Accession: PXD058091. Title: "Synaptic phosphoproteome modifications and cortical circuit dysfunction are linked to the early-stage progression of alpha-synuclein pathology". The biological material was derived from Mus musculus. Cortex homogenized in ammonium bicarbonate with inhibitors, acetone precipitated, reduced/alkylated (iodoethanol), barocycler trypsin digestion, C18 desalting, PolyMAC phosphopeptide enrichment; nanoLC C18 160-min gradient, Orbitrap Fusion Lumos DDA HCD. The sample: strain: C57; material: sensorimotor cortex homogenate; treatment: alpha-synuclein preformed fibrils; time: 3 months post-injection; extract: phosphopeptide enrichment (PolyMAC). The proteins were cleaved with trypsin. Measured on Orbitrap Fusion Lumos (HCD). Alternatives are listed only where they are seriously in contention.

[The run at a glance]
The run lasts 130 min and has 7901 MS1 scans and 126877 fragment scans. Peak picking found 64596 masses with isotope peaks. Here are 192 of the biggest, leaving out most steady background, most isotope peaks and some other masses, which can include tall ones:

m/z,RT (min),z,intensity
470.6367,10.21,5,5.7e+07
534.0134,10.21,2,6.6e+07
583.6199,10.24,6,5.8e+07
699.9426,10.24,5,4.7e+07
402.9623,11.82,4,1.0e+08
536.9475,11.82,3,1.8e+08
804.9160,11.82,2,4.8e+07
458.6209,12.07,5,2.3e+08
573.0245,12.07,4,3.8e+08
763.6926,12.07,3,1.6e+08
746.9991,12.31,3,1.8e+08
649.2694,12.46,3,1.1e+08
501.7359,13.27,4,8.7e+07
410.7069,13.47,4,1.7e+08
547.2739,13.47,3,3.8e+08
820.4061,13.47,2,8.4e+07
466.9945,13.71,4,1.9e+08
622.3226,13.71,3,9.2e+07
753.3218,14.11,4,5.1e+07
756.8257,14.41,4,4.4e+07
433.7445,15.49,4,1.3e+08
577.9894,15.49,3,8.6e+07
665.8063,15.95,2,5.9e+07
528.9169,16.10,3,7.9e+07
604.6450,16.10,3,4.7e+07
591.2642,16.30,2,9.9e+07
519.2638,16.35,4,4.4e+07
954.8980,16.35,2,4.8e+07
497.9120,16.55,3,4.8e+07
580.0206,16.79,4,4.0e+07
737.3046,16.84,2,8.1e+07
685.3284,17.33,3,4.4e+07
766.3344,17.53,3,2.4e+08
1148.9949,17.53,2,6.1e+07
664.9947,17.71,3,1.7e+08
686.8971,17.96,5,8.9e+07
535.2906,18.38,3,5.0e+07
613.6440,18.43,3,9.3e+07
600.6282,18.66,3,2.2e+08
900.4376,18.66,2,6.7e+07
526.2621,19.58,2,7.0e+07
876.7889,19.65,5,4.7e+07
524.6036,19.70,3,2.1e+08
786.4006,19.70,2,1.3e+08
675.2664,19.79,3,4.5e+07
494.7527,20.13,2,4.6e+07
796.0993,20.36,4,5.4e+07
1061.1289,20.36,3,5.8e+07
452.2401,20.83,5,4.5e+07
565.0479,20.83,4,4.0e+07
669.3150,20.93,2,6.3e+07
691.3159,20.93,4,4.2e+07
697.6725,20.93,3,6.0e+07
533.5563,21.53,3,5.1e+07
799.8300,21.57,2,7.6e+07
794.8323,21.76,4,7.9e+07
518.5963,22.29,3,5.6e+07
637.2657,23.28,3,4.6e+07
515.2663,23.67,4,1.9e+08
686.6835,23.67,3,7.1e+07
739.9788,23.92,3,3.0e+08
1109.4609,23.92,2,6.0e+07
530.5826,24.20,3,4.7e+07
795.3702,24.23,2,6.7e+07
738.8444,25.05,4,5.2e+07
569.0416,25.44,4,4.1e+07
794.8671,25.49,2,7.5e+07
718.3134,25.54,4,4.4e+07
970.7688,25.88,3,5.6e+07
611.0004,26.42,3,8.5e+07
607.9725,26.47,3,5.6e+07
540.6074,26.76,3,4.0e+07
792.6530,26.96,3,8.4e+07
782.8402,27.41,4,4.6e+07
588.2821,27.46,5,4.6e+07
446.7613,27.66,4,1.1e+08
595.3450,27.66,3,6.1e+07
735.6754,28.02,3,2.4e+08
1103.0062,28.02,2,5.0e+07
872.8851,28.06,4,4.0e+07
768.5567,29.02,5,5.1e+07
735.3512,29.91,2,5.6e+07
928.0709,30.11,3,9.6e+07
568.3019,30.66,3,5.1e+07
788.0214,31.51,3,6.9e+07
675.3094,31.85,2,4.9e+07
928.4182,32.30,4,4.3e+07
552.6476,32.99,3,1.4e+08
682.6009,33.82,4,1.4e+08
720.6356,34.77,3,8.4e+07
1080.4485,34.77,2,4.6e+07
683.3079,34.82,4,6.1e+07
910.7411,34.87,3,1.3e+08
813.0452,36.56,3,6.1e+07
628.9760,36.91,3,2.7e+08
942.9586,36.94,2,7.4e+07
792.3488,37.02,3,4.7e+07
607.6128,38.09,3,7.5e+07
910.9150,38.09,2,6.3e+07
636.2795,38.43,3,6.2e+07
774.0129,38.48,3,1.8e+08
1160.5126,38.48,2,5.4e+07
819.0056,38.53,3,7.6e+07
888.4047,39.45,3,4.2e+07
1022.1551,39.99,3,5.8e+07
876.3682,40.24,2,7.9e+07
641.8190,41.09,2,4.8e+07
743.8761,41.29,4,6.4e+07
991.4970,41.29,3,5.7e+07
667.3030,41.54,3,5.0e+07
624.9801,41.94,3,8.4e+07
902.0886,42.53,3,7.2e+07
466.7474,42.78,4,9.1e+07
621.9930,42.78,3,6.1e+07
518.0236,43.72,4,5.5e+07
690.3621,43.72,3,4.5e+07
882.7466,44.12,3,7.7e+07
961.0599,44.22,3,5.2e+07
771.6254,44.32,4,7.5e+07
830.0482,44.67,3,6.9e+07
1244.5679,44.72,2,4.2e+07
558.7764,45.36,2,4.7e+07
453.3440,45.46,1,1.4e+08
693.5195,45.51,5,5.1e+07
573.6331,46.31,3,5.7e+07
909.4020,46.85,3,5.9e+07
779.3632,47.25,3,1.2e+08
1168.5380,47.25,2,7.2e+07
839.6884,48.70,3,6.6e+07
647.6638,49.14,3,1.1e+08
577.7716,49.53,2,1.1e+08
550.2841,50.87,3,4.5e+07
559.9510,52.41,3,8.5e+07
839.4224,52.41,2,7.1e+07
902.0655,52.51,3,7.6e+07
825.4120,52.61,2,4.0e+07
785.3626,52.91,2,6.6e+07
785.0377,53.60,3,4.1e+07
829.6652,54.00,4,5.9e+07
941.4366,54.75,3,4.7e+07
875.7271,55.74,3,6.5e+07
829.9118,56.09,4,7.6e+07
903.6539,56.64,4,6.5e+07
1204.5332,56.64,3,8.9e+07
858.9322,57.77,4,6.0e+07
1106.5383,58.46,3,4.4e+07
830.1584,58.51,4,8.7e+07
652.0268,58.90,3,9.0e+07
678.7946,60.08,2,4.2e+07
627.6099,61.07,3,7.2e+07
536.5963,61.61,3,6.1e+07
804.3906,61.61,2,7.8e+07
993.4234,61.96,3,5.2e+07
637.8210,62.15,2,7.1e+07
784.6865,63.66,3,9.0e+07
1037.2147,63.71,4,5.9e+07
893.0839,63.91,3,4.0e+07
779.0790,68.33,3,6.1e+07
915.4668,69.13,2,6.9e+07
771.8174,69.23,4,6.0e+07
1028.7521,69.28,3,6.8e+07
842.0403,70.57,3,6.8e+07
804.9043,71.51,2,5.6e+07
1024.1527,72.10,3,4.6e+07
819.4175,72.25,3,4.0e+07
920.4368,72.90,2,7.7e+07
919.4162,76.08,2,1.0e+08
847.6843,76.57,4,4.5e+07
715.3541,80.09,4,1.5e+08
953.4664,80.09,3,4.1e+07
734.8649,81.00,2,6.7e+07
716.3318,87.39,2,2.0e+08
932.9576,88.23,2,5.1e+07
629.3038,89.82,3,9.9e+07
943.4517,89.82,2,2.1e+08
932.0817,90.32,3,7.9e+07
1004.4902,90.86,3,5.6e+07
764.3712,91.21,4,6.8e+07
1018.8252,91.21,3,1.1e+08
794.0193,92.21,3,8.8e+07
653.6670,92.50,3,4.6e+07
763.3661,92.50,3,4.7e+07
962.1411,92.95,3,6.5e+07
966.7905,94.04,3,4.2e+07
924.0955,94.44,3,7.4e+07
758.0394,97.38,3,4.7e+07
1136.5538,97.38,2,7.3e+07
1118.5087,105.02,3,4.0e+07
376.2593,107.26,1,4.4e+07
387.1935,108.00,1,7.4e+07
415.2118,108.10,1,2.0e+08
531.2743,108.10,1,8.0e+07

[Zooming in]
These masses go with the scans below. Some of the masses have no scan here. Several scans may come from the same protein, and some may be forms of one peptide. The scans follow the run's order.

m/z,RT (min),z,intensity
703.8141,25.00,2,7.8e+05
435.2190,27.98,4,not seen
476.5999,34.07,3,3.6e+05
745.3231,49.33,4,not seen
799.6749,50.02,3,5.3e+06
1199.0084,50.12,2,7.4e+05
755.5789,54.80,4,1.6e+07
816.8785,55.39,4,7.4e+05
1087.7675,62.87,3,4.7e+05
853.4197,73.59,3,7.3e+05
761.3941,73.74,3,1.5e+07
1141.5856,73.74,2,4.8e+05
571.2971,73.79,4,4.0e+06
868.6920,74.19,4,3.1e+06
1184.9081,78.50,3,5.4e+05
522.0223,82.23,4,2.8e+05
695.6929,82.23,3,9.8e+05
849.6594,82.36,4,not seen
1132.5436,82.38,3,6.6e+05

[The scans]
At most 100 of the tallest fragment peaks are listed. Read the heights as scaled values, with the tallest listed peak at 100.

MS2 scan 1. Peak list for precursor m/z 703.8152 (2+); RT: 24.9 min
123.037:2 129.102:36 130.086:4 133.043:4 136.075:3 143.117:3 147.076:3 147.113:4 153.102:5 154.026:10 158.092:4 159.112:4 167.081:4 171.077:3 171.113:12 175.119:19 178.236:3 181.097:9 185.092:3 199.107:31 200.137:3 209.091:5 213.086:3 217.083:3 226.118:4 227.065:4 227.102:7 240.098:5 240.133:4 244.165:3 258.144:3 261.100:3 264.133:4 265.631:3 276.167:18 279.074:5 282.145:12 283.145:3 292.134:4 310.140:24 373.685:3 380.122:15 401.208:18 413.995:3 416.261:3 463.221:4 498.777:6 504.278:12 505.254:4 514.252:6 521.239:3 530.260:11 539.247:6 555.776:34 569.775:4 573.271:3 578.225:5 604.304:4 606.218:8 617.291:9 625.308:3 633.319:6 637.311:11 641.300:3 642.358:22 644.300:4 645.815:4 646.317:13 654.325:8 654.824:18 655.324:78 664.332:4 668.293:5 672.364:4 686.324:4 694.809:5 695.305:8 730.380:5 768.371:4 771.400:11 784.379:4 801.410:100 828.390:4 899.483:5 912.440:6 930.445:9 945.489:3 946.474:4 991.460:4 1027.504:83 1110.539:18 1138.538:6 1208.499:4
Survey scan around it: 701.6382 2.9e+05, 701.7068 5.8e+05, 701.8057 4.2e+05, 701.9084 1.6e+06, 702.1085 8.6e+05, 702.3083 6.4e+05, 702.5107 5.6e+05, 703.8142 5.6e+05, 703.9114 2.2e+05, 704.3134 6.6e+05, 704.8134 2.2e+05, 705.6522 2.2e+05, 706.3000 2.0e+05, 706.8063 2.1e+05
Best match: TPT(ph)PEPAEVETR
Posterior probability: 99%
From: Nuclear receptor-binding protein (Nrbp1, Q99J45)
Interpreted peaks: 158.09: y1-NH3 | 171.11: a2 | 175.12: y1 | 181.10: b2-H2O | 199.11: b2 | 209.09: internal-PE-H2O | 227.10: internal-PE | 276.17: y2 | 279.07: internal-PT(ph) | 282.15: b3-H3PO4 | 380.12: b3 | 401.21: y7++ | 504.28: y4 | 505.25: y9-H2O++ | 514.25: y9++ | 555.78: y10-H3PO4++ | 578.23: a5 | 604.30: y11-H3PO4++ | 606.22: b5 | 633.32: y5 | 654.82: parent-H3PO4++ | 694.81: parent-H2O++ | 695.31: parent-NH3++ | 784.38: y7-NH3 | 801.41: y7 | 912.44: y8-H2O | 930.45: y8 | 1027.50: y9 | 1110.54: y10-H3PO4

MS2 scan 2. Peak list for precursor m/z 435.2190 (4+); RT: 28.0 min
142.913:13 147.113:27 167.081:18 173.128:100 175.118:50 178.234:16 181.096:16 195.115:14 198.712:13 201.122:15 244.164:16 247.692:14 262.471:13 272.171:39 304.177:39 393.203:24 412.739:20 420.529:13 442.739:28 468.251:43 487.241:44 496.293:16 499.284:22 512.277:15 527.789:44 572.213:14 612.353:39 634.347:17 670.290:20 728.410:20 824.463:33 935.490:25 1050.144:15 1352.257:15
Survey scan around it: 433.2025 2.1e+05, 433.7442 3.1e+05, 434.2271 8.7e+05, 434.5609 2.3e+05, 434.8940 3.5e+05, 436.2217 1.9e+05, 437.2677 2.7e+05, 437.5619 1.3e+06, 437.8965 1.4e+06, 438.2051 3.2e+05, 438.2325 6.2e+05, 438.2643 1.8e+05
Best match: RFS(ph)NVGLVHTSERR
Posterior probability: 99%
From: SRC kinase signaling inhibitor 1 (Srcin1, Q9QWI6)
Interpreted peaks: 175.12: y1 | 262.47: y6+++ | 304.18: b2 | 393.20: y6++ | 442.74: y7++ | 487.24: b4-H3PO4 | 499.28: y8++ | 527.79: y9++ | 634.35: y11++

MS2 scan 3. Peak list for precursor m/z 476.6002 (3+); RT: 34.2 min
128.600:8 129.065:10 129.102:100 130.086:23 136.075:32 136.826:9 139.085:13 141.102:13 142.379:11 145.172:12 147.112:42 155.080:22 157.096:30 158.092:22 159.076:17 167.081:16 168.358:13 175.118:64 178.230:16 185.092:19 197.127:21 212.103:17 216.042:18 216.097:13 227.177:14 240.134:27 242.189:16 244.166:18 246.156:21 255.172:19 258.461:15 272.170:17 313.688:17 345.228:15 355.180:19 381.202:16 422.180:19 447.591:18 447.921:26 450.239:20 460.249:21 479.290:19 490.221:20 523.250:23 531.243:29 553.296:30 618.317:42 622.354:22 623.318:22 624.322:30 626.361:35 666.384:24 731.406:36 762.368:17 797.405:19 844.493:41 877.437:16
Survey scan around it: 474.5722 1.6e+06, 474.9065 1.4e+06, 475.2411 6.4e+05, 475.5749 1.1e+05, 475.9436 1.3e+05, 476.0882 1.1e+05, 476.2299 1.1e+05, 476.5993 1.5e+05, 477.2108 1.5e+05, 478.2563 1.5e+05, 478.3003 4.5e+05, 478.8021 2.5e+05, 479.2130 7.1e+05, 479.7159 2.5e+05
Best match: SPNTAILIKDEAR
Posterior probability: 99%
From: SRC kinase signaling inhibitor 1 (Srcin1, Q9QWI6)
Interpreted peaks: 157.10: a2 | 158.09: y1-NH3 | 167.08: b2-H2O | 175.12: y1 | 185.09: b2 | 246.16: y2 | 447.59: y12+++ | 479.29: y8++ | 490.22: y4 | 618.32: y5 | 622.35: y11++ | 731.41: y6 | 844.49: y7

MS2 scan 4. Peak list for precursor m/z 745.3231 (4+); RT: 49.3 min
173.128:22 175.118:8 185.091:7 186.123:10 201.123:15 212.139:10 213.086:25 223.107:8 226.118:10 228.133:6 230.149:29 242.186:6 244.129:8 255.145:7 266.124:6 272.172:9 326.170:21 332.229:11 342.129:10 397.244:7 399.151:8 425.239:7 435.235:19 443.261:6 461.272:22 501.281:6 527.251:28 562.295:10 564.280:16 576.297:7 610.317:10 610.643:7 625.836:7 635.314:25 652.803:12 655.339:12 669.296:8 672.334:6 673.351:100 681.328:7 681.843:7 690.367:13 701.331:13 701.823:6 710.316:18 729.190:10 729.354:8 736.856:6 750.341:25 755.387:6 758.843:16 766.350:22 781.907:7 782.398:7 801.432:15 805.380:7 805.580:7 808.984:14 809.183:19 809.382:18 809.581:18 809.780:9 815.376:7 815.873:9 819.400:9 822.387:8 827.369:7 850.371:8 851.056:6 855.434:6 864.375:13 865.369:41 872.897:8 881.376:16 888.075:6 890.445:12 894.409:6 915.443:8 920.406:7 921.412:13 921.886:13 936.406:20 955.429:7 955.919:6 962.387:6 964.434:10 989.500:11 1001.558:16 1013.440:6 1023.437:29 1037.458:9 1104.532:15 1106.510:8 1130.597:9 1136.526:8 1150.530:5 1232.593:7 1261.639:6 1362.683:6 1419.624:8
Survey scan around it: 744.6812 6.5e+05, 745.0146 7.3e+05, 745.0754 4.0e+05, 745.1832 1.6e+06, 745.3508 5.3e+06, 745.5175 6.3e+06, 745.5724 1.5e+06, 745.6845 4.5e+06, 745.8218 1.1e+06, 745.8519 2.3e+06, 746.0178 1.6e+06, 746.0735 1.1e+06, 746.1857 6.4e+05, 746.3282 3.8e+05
Best match: DPGGRGEPDPERSS(ph)PPMLSADDAEYPR
Posterior probability: 80%
Other possibilities: DPGGRGEPDPERS(ph)SPPMLSADDAEYPR, probability 20%
The site of the modification is ambiguous.
From: SRC kinase signaling inhibitor 1 (Srcin1, Q9QWI6)
Interpreted peaks, assuming the first: 175.12: y1 | 185.09: a2 | 213.09: b2 | 255.15: y2-NH3 | 272.17: y2 | 342.13: internal-EPD | 399.15: internal-GEPD | 435.24: y3 | 564.28: y4 | 635.31: y5 | 669.30: b7 | 710.32: b14-H3PO4++ | 750.34: y6 | 758.84: b15-H3PO4++ | 766.35: b8 | 865.37: y7 | 872.90: b17-H3PO4++ | 881.38: b9 | 921.89: b17++ | 936.41: y8 | 1023.44: y9 | 1106.51: y20-H3PO4++ | 1136.53: y10 | 1419.62: b14-H3PO4

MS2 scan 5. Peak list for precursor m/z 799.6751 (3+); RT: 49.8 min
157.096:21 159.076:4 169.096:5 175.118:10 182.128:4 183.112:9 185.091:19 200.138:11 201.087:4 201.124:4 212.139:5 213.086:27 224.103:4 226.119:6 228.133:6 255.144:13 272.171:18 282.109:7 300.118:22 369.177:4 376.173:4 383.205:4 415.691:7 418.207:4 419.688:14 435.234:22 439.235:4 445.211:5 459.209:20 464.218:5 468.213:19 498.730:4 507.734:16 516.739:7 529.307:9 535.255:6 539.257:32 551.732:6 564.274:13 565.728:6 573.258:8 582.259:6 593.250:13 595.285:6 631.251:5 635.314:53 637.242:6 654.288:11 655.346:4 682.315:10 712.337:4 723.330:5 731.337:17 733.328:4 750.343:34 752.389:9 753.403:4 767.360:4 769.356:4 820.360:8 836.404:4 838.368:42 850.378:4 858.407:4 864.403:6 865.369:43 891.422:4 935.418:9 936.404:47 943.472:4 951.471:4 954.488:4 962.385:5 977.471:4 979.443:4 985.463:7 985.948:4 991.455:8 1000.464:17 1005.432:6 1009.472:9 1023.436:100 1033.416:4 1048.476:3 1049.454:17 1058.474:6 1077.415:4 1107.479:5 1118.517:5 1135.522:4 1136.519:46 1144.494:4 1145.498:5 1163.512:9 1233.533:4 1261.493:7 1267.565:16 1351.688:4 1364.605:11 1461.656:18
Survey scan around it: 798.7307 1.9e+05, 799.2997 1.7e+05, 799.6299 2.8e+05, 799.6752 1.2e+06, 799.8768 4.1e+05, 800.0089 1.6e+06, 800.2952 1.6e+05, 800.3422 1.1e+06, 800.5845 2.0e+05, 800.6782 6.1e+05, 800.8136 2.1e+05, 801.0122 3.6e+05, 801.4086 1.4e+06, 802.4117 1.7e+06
Best match: SPDPERSS(ph)PPMLSADDAEYPR
Posterior probability: 90%
Other possibilities: SPDPERS(ph)SPPMLSADDAEYPR, probability 10%
The site of the modification is ambiguous.
From: a variant or close relative of SRC kinase signaling inhibitor 1 (Srcin1, Q9QWI6)
Interpreted peaks, assuming the first: 157.10: a2 | 159.08: internal-SA | 175.12: y1 | 183.11: internal-LS-H2O | 185.09: b2 | 201.09: internal-AE | 201.12: internal-LS | 213.09: internal-PD | 255.14: y2-NH3 | 272.17: y2 | 282.11: b3-H2O | 300.12: b3 | 376.17: b7-H2O++ | 383.21: internal-PER | 418.21: y3-NH3 | 419.69: b8-H3PO4++ | 435.23: y3 | 439.24: internal-PPML | 468.21: b9-H3PO4++ | 516.74: b10-H3PO4++ | 564.27: y4 | 565.73: b10++ | 582.26: b11-H3PO4++ | 595.29: internal-PDPER | 631.25: b11++ | 635.31: y5 | 682.32: b6 | 731.34: y13++ | 750.34: y6 | 769.36: b7 | 838.37: b8-H3PO4 | 865.37: y7 | 935.42: b9-H3PO4 | 936.40: y8 | 1000.46: y18-H3PO4++ | 1005.43: y9-H2O | 1023.44: y9 | 1049.45: y18++ | 1118.52: y10-H2O | 1136.52: y10 | 1163.51: b11-H3PO4 | 1261.49: b11 | 1267.57: y11 | 1364.61: y12 | 1461.66: y13

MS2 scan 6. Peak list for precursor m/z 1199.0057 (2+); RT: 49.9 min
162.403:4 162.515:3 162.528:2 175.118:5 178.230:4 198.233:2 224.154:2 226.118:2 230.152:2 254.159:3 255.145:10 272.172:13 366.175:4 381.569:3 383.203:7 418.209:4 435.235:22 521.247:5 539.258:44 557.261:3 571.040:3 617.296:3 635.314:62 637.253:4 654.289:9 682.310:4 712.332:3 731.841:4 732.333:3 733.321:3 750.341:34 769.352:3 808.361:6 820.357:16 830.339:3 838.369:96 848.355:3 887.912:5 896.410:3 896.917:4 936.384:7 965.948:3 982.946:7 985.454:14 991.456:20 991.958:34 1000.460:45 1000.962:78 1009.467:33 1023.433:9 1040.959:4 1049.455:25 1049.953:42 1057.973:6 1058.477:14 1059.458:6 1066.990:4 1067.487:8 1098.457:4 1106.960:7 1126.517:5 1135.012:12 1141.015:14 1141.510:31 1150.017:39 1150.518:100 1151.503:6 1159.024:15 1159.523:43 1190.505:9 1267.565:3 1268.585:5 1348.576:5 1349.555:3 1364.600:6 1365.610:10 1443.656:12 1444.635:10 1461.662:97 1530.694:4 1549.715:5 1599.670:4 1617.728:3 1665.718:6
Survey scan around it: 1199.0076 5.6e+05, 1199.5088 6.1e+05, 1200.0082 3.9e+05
Same neutral mass as scan 5, in a different charge state and at about the same time. Recurring here: that scan's y3, y5, y6, y9, y11, y12, y13 and y18++.
Best match: SPDPERSS(ph)PPMLSADDAEYPR
Posterior probability: 98%
From: a variant or close relative of SRC kinase signaling inhibitor 1 (Srcin1, Q9QWI6)
Interpreted peaks: 175.12: y1 | 254.16: y2-H2O | 255.15: y2-NH3 | 272.17: y2 | 383.20: internal-PER | 418.21: y3-NH3 | 435.24: y3 | 617.30: y5-H2O | 635.31: y5 | 682.31: b6 | 732.33: y6-H2O | 733.32: y6-NH3 | 750.34: y6 | 769.35: b7 | 838.37: b8-H3PO4 | 848.36: y7-NH3 | 1000.46: y18-H3PO4++ | 1000.96: y18-H3PO4++ isotope | 1023.43: y9 | 1049.46: y18++ | 1049.95: y18++ isotope | 1057.97: y19-H3PO4++ | 1058.48: y19-H3PO4++ isotope | 1098.46: y19-NH3++ | 1106.96: y19++ | 1150.02: parent-H3PO4++ | 1150.52: parent-H3PO4++ isotope | 1190.51: parent-NH3++ | 1267.57: y11 | 1364.60: y12 | 1443.66: y13-H2O | 1444.64: y13-NH3 | 1461.66: y13 | 1530.69: y14-H3PO4 | 1549.72: b15-H3PO4 | 1617.73: y15-H3PO4

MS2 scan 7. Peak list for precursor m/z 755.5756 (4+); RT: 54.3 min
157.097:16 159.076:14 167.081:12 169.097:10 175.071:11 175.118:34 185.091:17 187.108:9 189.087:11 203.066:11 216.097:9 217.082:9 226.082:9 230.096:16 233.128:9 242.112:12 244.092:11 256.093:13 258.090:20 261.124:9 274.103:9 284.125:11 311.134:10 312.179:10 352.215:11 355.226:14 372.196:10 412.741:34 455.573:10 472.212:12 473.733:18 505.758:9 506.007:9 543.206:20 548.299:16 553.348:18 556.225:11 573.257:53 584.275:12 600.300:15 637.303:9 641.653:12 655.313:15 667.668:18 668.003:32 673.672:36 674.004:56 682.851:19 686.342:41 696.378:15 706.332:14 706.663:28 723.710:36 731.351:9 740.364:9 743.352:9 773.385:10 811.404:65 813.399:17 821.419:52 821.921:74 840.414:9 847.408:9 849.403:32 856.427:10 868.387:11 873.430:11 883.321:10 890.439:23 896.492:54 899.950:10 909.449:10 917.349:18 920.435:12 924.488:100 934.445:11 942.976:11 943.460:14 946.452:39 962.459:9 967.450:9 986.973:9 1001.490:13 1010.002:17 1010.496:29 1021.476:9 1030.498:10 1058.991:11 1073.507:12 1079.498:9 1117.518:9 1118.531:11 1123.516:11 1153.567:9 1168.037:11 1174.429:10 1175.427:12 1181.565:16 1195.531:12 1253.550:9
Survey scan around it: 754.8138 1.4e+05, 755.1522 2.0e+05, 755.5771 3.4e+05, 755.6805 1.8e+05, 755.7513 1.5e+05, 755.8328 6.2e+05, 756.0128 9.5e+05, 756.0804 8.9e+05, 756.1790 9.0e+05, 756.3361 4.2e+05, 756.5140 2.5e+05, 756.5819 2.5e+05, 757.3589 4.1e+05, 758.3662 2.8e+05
Best match: ASDSGPSSSSSSSSS(ph)PPRTPFPYITC(cam)HR
Posterior probability: 35%
Other possibilities: ASDSGPSSSSSSS(ph)SSPPRTPFPYITC(cam)HR, probability 15%; ASDSGPSSSSSSSS(ph)SPPRTPFPYITC(cam)HR, probability 10%; ASDSGPSSSSS(ph)SSSSPPRTPFPYITC(cam)HR, probability 5%; something unlisted, probability 35%
The site of the modification is ambiguous.
From: Drebrin (Dbn1, Q9QXS6), if the peptide is right
Interpreted peaks, assuming the first: 159.08: b2 | 175.12: y1 | 242.11: internal-SGP | 256.09: b3-H2O | 274.10: b3 | 312.18: y2 | 472.21: y3 | 473.73: y7++ | 556.23: y4-NH3 | 573.26: y4 | 637.30: y10-H2O++ | 686.34: y5 | 696.38: internal-PPRTPF | 821.42: y13++ | 821.92: y13++ isotope | 849.40: y6 | 942.98: y16-H3PO4++ | 946.45: y7 | 1073.51: y19-H3PO4++

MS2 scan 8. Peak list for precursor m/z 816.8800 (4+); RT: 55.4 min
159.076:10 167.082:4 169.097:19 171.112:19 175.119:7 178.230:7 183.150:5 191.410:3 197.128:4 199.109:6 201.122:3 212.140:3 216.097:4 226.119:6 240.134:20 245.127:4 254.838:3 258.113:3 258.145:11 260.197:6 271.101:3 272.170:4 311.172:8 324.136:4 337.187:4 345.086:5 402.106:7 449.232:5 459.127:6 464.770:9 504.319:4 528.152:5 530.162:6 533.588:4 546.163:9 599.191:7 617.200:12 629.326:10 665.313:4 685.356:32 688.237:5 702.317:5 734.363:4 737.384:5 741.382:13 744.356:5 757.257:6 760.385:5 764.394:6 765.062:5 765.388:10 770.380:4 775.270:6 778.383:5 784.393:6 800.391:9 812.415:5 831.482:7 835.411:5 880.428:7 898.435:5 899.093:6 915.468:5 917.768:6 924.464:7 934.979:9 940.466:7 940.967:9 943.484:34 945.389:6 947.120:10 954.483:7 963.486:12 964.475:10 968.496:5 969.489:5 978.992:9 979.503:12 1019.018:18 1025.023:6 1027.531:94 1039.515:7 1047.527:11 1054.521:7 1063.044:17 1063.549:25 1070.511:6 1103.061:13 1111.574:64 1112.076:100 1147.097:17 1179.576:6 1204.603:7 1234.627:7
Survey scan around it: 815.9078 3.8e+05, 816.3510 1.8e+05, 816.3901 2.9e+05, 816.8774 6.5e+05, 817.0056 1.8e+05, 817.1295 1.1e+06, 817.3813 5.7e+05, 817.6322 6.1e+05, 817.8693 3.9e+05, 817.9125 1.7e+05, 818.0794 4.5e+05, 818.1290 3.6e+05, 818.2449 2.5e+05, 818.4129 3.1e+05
Best match: VASASGGS(ph)C(cam)DAPAPAPFNHRPGRPYC(cam)PFIK
Posterior probability: 50%
Other possibilities: VASAS(ph)GGSC(cam)DAPAPAPFNHRPGRPYC(cam)PFIK, probability 30%; VAS(ph)ASGGSC(cam)DAPAPAPFNHRPGRPYC(cam)PFIK, probability 10%
The site of the modification is ambiguous.
From: Drebrin (Dbn1, Q9QXS6)
Interpreted peaks, assuming the first: 159.08: internal-AS | 169.10: internal-AP | 171.11: b2 | 216.10: internal-ASG | 240.13: b3-H2O | 245.13: internal-PF | 258.15: b3 | 260.20: y2 | 311.17: b4-H2O | 337.19: internal-APAP | 504.32: y4 | 629.33: y15+++ | 685.36: y17+++ | 741.38: y19+++ | 764.39: y12++ | 765.06: y20+++ | 924.46: y7 | 934.98: y15-NH3++ | 943.48: y15++ | 978.99: y16++ | 1019.02: y17-NH3++ | 1027.53: y17++ | 1054.52: y18-NH3++ | 1063.04: y18++ | 1063.55: y8-NH3 | 1103.06: y19-NH3++ | 1111.57: y19++ | 1112.08: y19++ isotope | 1147.10: y20++ | 1204.60: y21++ | 1234.63: y10

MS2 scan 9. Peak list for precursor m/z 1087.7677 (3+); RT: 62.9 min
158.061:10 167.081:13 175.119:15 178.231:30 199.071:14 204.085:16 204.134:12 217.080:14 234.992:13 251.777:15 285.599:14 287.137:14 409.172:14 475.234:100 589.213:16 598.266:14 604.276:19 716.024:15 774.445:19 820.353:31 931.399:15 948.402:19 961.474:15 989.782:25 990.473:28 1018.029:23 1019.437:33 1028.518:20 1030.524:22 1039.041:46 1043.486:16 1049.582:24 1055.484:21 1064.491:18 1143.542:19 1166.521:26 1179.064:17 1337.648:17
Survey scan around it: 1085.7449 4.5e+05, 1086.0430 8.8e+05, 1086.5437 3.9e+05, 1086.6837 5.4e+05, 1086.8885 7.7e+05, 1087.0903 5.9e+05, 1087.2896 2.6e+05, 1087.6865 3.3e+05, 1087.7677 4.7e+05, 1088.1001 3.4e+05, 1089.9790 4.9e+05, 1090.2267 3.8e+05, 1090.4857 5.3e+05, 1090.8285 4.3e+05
Best match: EGTQQAS(ph)EGYFSQSQEEEFAQSEEPC(cam)AK
Posterior probability: 15%
Other possibilities: EGT(ph)QQASEGYFSQSQEEEFAQSEEPC(cam)AK, probability 15%; EGTQQASEGYFS(ph)QSQEEEFAQSEEPC(cam)AK, probability 10%; EGTQQASEGYFSQS(ph)QEEEFAQSEEPC(cam)AK, probability 10%; something unlisted, probability 50%
The site of the modification is ambiguous.
From: a variant or close relative of Drebrin (Dbn1, Q9QXS6), if the peptide is right
Interpreted peaks, assuming the first: 287.14: internal-GTQ | 475.23: y4 | 604.28: y5 | 820.35: y7 | 931.40: y8-NH3 | 948.40: y8 | 1019.44: y9 | 1166.52: y10

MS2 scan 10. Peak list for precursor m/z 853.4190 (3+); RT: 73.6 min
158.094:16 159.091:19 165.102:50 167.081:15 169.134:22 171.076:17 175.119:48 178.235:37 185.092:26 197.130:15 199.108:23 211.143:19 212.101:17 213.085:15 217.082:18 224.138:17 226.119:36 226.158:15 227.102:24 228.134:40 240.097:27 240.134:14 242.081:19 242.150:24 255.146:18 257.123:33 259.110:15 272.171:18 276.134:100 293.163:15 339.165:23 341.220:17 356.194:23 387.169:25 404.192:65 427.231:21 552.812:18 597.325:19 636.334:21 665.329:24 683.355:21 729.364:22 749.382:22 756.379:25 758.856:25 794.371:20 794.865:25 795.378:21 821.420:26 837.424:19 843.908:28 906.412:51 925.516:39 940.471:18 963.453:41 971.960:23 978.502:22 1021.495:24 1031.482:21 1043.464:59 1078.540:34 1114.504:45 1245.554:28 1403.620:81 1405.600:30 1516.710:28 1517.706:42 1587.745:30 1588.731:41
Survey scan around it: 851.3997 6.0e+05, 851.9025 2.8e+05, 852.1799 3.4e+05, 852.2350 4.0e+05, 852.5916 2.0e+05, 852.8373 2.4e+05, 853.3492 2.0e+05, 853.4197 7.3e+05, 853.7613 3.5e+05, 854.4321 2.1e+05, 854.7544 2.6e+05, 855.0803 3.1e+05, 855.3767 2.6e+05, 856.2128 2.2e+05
Best match: FQQLVQQVALGTMAHC(cam)QNLTDR
Posterior probability: 90%
From: Elongation factor Ts, mitochondrial (Tsfm, Q9CZR8)
Interpreted peaks: 158.09: y1-NH3 | 175.12: y1 | 242.15: internal-ALG | 259.11: b2-NH3 | 276.13: b2 | 341.22: internal-QLV | 356.19: internal-VQQ | 387.17: b3-NH3 | 404.19: b3 | 427.23: internal-QQVA | 729.36: y6-NH3 | 758.86: y13++ | 794.37: y14++ | 843.91: y15++ | 906.41: y7 | 963.45: y17-NH3++ | 971.96: y17++ | 1021.50: y18++ | 1043.46: y8 | 1114.50: y9 | 1245.55: y10 | 1403.62: y12 | 1516.71: y13 | 1517.71: y13 isotope | 1587.75: y14

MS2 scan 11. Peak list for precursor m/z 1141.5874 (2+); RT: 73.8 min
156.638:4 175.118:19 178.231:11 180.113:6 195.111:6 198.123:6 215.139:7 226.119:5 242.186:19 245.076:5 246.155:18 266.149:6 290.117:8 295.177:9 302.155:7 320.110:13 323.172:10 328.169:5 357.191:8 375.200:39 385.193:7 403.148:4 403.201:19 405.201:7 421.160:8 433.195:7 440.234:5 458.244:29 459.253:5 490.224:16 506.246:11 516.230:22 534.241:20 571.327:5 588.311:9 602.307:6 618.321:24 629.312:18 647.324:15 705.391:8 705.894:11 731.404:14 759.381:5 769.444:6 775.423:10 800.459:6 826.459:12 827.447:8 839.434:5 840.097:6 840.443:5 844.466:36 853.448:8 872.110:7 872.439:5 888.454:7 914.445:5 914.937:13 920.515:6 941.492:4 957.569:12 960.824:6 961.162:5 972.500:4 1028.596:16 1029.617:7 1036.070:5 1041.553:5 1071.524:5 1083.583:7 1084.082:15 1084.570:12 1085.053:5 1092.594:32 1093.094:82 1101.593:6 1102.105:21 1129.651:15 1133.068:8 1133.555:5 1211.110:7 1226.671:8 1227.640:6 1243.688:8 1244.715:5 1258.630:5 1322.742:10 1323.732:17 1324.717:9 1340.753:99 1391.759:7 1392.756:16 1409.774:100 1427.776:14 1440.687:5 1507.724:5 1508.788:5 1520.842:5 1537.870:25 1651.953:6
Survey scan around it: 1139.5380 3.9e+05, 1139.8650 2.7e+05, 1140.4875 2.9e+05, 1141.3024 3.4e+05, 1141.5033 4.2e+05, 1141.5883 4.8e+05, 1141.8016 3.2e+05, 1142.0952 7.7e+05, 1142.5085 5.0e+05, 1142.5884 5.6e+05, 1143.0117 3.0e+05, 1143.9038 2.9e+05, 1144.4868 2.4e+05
Compared with scan 3, this peptide measures about 854.38 Da heavier. Shared peaks include scan 3's y1, y2, y4, y5 and y6.
Best match: LTMGMLKS(ph)PNTAILIKDEAR
Posterior probability: 99%
From: SRC kinase signaling inhibitor 1 (Srcin1, Q9QWI6)
Interpreted peaks: 175.12: y1 | 215.14: b2 | 242.19: internal-LK | 245.08: internal-DE | 246.16: y2 | 290.12: internal-TMG | 302.16: internal-GML | 320.11: internal-MGM | 328.17: b3-H2O | 357.19: y3-H2O | 375.20: y3 | 385.19: b4-H2O | 403.20: b4 | 421.16: internal-TMGM | 433.20: internal-MGML | 490.22: y4 | 506.25: a5 | 516.23: b5-H2O | 534.24: b5 | 618.32: y5 | 629.31: b6-H2O | 647.32: b6 | 705.39: y13-H3PO4++ | 705.89: y13-H3PO4++ isotope | 731.40: y6 | 769.44: y14-H3PO4++ | 775.42: b7 | 888.45: b16-NH3++ | 941.49: b9-H3PO4 | 957.57: y8 | 1028.60: y9 | 1036.07: y19-H3PO4++ | 1085.05: y19++ | 1092.59: parent-H3PO4++ | 1129.65: y10 | 1133.07: parent-NH3++ | 1226.67: y11-NH3 | 1243.69: y11 | 1322.74: y12-H2O | 1323.73: y12-NH3 | 1340.75: y12 | 1409.77: y13-H3PO4 | 1537.87: y14-H3PO4

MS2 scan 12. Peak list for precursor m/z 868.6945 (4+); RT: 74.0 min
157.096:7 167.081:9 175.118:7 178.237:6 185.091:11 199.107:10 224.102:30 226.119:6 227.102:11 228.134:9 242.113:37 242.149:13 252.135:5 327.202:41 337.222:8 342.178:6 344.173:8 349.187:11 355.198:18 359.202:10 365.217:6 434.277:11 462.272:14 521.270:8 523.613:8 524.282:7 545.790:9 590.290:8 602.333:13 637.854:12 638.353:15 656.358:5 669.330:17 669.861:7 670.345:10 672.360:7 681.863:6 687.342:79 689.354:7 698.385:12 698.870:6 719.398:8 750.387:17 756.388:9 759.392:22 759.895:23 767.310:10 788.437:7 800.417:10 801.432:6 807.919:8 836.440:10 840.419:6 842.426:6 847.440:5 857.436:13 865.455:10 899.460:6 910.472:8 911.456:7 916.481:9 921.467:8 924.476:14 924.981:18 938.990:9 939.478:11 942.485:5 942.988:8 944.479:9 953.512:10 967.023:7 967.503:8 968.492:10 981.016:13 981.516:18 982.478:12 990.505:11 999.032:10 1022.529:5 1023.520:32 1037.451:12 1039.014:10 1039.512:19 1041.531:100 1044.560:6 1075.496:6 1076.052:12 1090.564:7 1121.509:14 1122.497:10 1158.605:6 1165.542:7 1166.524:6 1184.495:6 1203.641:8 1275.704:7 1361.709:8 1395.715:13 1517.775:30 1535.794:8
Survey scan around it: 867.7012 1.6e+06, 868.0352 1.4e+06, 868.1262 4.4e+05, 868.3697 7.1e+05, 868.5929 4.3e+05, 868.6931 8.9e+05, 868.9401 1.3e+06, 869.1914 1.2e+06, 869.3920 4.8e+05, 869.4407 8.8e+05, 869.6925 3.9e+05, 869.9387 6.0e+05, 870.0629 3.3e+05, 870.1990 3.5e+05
Best match: RLNNLSPASHLASSS(ph)PPPGLPSGLPSGLPSGSPSR
Posterior probability: 40%
Other possibilities: RLNNLSPASHLAS(ph)SSPPPGLPSGLPSGLPSGSPSR, probability 35%; RLNNLSPASHLASS(ph)SPPPGLPSGLPSGLPSGSPSR, probability 15%
The site of the modification is ambiguous.
From: SRC kinase signaling inhibitor 1 (Srcin1, Q9QWI6)
Interpreted peaks, assuming the first: 157.10: internal-SP-CO | 167.08: internal-SP-H2O | 175.12: y1 | 185.09: internal-SP | 224.10: internal-PSG-H2O | 228.13: internal-LN | 242.11: internal-PSG | 252.14: y5++ | 342.18: y3-NH3 | 344.17: y7++ | 349.19: internal-PPPG | 355.20: internal-GLPS | 359.20: y3 | 365.22: internal-PPGL | 462.27: internal-PPPGL | 521.27: y11++ | 545.79: b10++ | 590.29: y6 | 602.33: b11++ | 637.85: b12++ | 638.35: b12++ isotope | 669.33: y7-H2O | 672.36: b13-H2O++ | 687.34: y7 | 689.35: y15-H2O++ | 698.39: b6 | 759.39: b15-H3PO4++ | 759.90: b15-H3PO4++ isotope | 800.42: y8 | 807.92: b16-H3PO4++ | 840.42: y26+++ | 857.44: y9 | 944.48: y10 | 953.51: b9 | 982.48: b19++ | 990.51: b30+++ | 1023.52: y11-H2O | 1039.01: b20++ | 1039.51: b20++ isotope | 1041.53: y11 | 1090.56: b10 | 1203.64: b11 | 1361.71: b13 | 1395.72: y15 | 1517.78: b15-H3PO4

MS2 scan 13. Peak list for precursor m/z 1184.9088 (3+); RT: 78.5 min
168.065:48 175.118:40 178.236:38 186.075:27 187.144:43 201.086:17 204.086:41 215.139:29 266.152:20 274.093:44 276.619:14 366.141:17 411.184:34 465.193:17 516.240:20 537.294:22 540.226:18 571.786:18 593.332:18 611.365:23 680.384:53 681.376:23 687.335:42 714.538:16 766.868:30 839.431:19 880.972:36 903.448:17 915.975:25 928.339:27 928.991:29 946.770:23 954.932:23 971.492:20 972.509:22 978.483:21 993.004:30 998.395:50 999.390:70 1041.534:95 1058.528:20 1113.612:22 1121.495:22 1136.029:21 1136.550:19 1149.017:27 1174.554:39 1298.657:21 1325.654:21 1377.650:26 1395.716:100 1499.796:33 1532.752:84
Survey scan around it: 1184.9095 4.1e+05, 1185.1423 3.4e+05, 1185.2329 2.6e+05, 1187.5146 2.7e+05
Best match: RLNNLS(ph)PASHLASSS(ph)PPPGLPSGLPSGLPSGSPSR as its M+1 isotope
Posterior probability: 30%
Other possibilities: RLNNLS(ph)PASHLASS(ph)SPPPGLPSGLPSGLPSGSPSR as its M+1 isotope, probability 15%; RLNNLS(ph)PAS(ph)HLASSSPPPGLPSGLPSGLPSGSPSR as its M+1 isotope, probability 15%; RLNNLS(ph)PASHLAS(ph)SSPPPGLPSGLPSGLPSGSPSR as its M+1 isotope, probability 15%; something unlisted, probability 25%
The site of the modification is ambiguous.
From: SRC kinase signaling inhibitor 1 (Srcin1, Q9QWI6), if the peptide is right
Interpreted peaks, assuming the first: 175.12: y1 | 593.33: b11-H3PO4++ | 611.37: b5 | 680.38: b6-H3PO4 | 687.34: y7 | 839.43: y9-H2O | 928.99: y20++ | 1041.53: y11 | 1298.66: y14 | 1395.72: y15

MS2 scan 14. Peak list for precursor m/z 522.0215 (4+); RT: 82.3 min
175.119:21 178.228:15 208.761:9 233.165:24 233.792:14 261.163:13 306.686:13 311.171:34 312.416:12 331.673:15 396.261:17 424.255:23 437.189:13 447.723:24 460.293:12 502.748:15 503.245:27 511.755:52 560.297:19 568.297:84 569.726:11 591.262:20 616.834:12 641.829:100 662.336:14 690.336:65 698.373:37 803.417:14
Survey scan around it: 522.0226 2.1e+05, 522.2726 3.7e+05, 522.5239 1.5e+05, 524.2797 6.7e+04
Best match: LRS(ph)PGVLFLQFGEETRR
Posterior probability: 99%
From: SRC kinase signaling inhibitor 1 (Srcin1, Q9QWI6)
Interpreted peaks: 175.12: y1 | 437.19: b3 | 447.72: y7++ | 502.75: y8-H2O++ | 503.25: y8-NH3++ | 511.76: y8++ | 568.30: y9++ | 591.26: b5 | 641.83: y10++ | 662.34: a6 | 690.34: b6 | 698.37: b12++ | 803.42: b7

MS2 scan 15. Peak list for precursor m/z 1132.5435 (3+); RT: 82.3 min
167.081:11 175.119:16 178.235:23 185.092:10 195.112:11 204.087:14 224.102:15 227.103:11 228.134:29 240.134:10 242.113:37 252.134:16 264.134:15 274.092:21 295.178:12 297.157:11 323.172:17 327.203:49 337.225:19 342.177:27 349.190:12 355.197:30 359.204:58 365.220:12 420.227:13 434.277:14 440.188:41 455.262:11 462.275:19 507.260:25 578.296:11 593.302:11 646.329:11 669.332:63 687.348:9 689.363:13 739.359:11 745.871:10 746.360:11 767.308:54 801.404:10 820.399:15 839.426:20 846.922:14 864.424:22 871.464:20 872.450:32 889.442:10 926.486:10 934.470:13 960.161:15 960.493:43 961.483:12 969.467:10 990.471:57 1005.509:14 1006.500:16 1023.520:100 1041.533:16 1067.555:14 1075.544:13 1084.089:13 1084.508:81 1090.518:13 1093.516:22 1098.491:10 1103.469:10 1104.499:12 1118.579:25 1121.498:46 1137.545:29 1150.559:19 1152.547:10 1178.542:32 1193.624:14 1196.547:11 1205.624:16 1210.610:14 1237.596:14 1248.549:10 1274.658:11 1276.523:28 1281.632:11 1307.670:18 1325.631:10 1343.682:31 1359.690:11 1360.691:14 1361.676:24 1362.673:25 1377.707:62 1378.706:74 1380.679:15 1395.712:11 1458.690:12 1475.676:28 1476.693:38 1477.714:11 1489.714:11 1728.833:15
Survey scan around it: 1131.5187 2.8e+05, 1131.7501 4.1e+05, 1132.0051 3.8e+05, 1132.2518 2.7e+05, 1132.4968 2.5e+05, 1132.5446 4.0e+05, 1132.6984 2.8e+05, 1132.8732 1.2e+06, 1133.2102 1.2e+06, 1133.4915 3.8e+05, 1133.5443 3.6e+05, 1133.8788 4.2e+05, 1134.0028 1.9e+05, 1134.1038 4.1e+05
Best match: LNNLSPASHLASSS(ph)PPPGLPSGLPSGLPSGS(ph)PSR
Posterior probability: 60%
Other possibilities: LNNLSPASHLASS(ph)SPPPGLPSGLPSGLPSGS(ph)PSR, probability 20%; LNNLSPASHLASSS(ph)PPPGLPSGLPSGLPS(ph)GSPSR, probability 15%
The site of the modification is ambiguous.
From: SRC kinase signaling inhibitor 1 (Srcin1, Q9QWI6)
Interpreted peaks, assuming the first: 175.12: y1 | 224.10: internal-PSG-H2O | 228.13: b2 | 242.11: internal-PSG | 252.13: internal-PPG | 342.18: b3 | 355.20: internal-GLPS | 359.20: y3 | 365.22: internal-PPGL | 420.23: y9-H3PO4++ | 455.26: b4 | 669.33: y7-H3PO4 | 689.36: y15-H3PO4++ | 767.31: y7 | 839.43: y9-H3PO4 | 871.46: y19-H3PO4++ | 934.47: b9 | 960.49: b20-H3PO4++ | 1023.52: y11-H3PO4 | 1090.52: y23-H3PO4++ | 1118.58: b11 | 1121.50: y11 | 1193.62: y13-H3PO4 | 1205.62: b12 | 1274.66: b13-H2O | 1361.68: b14-H3PO4 | 1362.67: b14-H3PO4 isotope | 1377.71: y15-H3PO4 | 1378.71: y15-H3PO4 isotope | 1475.68: y15

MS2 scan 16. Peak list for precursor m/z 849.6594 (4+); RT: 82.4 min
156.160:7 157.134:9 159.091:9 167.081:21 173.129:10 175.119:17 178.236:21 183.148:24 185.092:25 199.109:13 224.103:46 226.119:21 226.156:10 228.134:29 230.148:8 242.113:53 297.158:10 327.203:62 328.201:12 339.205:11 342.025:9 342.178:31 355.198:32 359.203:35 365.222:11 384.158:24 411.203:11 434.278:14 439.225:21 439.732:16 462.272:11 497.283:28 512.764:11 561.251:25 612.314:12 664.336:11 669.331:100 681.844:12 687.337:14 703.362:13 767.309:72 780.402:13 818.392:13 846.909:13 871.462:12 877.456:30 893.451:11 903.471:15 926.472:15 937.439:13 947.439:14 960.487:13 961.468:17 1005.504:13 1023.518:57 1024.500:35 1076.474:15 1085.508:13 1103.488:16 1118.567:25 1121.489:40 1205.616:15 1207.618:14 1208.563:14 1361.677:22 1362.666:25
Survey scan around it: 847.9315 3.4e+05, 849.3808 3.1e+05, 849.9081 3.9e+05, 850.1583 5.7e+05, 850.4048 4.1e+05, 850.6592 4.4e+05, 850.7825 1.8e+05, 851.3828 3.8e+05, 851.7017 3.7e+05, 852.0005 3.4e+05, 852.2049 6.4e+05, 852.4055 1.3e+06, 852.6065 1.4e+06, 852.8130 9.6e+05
Best match: LNNLS(ph)PASHLASSSPPPGLPSGLPSGLPSGS(ph)PSR
Posterior probability: 35%
Other possibilities: LNNLSPASHLASSS(ph)PPPGLPSGLPSGLPSGS(ph)PSR, probability 20%; LNNLS(ph)PASHLASSSPPPGLPSGLPSGLPS(ph)GSPSR, probability 5%; LNNLSPASHLASS(ph)SPPPGLPSGLPSGLPSGS(ph)PSR, probability 5%; something unlisted, probability 35%
The site of the modification is ambiguous.
From: SRC kinase signaling inhibitor 1 (Srcin1, Q9QWI6), if the peptide is right
Interpreted peaks, assuming the first: 175.12: y1 | 224.10: internal-PSG-H2O | 228.13: b2 | 242.11: internal-PSG | 342.18: b3 | 355.20: internal-GLPS | 359.20: y3 | 384.16: y7++ | 462.27: internal-PPPGL | 561.25: y11++ | 669.33: y7-H3PO4 | 767.31: y7 | 871.46: y19-H3PO4++ | 926.47: y10-H3PO4 | 1023.52: y11-H3PO4 | 1103.49: y11-H2O | 1121.49: y11 | 1361.68: b14-H3PO4

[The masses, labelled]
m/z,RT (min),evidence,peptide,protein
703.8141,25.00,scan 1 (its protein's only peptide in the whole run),TPT(ph)PEPAEVETR,Nrbp1 (rests on one peptide)
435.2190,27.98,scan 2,RFS(ph)NVGLVHTSERR,Srcin1
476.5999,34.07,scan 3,SPNTAILIKDEAR,Srcin1
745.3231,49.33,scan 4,DPGGRGEPDPERSS(ph)PPMLSADDAEYPR (site uncertain),Srcin1
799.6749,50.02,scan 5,SPDPERSS(ph)PPMLSADDAEYPR (site uncertain),a variant or close relative of Srcin1
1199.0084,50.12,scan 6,SPDPERSS(ph)PPMLSADDAEYPR,a variant or close relative of Srcin1
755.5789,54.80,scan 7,ASDSGPSSSSSSSSS(ph)PPRTPFPYITC(cam)HR (only a guess),"Dbn1, if the peptide is right"
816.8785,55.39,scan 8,VASASGGS(ph)C(cam)DAPAPAPFNHRPGRPYC(cam)PFIK (site uncertain),Dbn1
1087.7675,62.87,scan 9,EGTQQAS(ph)EGYFSQSQEEEFAQSEEPC(cam)AK (only a guess),"a variant or close relative of Dbn1, if the peptide is right"
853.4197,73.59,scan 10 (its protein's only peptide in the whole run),FQQLVQQVALGTMAHC(cam)QNLTDR,Tsfm (rests on one peptide)
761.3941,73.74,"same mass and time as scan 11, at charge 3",LTMGMLKS(ph)PNTAILIKDEAR,Srcin1
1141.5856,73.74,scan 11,LTMGMLKS(ph)PNTAILIKDEAR,Srcin1
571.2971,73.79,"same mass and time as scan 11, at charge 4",LTMGMLKS(ph)PNTAILIKDEAR,Srcin1
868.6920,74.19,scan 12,RLNNLSPASHLASSS(ph)PPPGLPSGLPSGLPSGSPSR (site uncertain),Srcin1
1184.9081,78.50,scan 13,RLNNLS(ph)PASHLASSS(ph)PPPGLPSGLPSGLPSGSPSR as its M+1 isotope (only a guess),"Srcin1, if the peptide is right"
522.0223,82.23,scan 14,LRS(ph)PGVLFLQFGEETRR,Srcin1
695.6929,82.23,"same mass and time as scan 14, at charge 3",LRS(ph)PGVLFLQFGEETRR,Srcin1
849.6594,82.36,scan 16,LNNLS(ph)PASHLASSSPPPGLPSGLPSGLPSGS(ph)PSR (only a guess),"Srcin1, if the peptide is right"
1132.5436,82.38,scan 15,LNNLSPASHLASSS(ph)PPPGLPSGLPSGLPSGS(ph)PSR (site uncertain),Srcin1

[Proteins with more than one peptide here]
- Scans 2, 3, 4, 5, 6, 11, 12, 14 and 15: 8 peptides of SRC kinase signaling inhibitor 1 (Srcin1, Q9QWI6) or of its close relatives. Scans 13 and 16 may belong here too.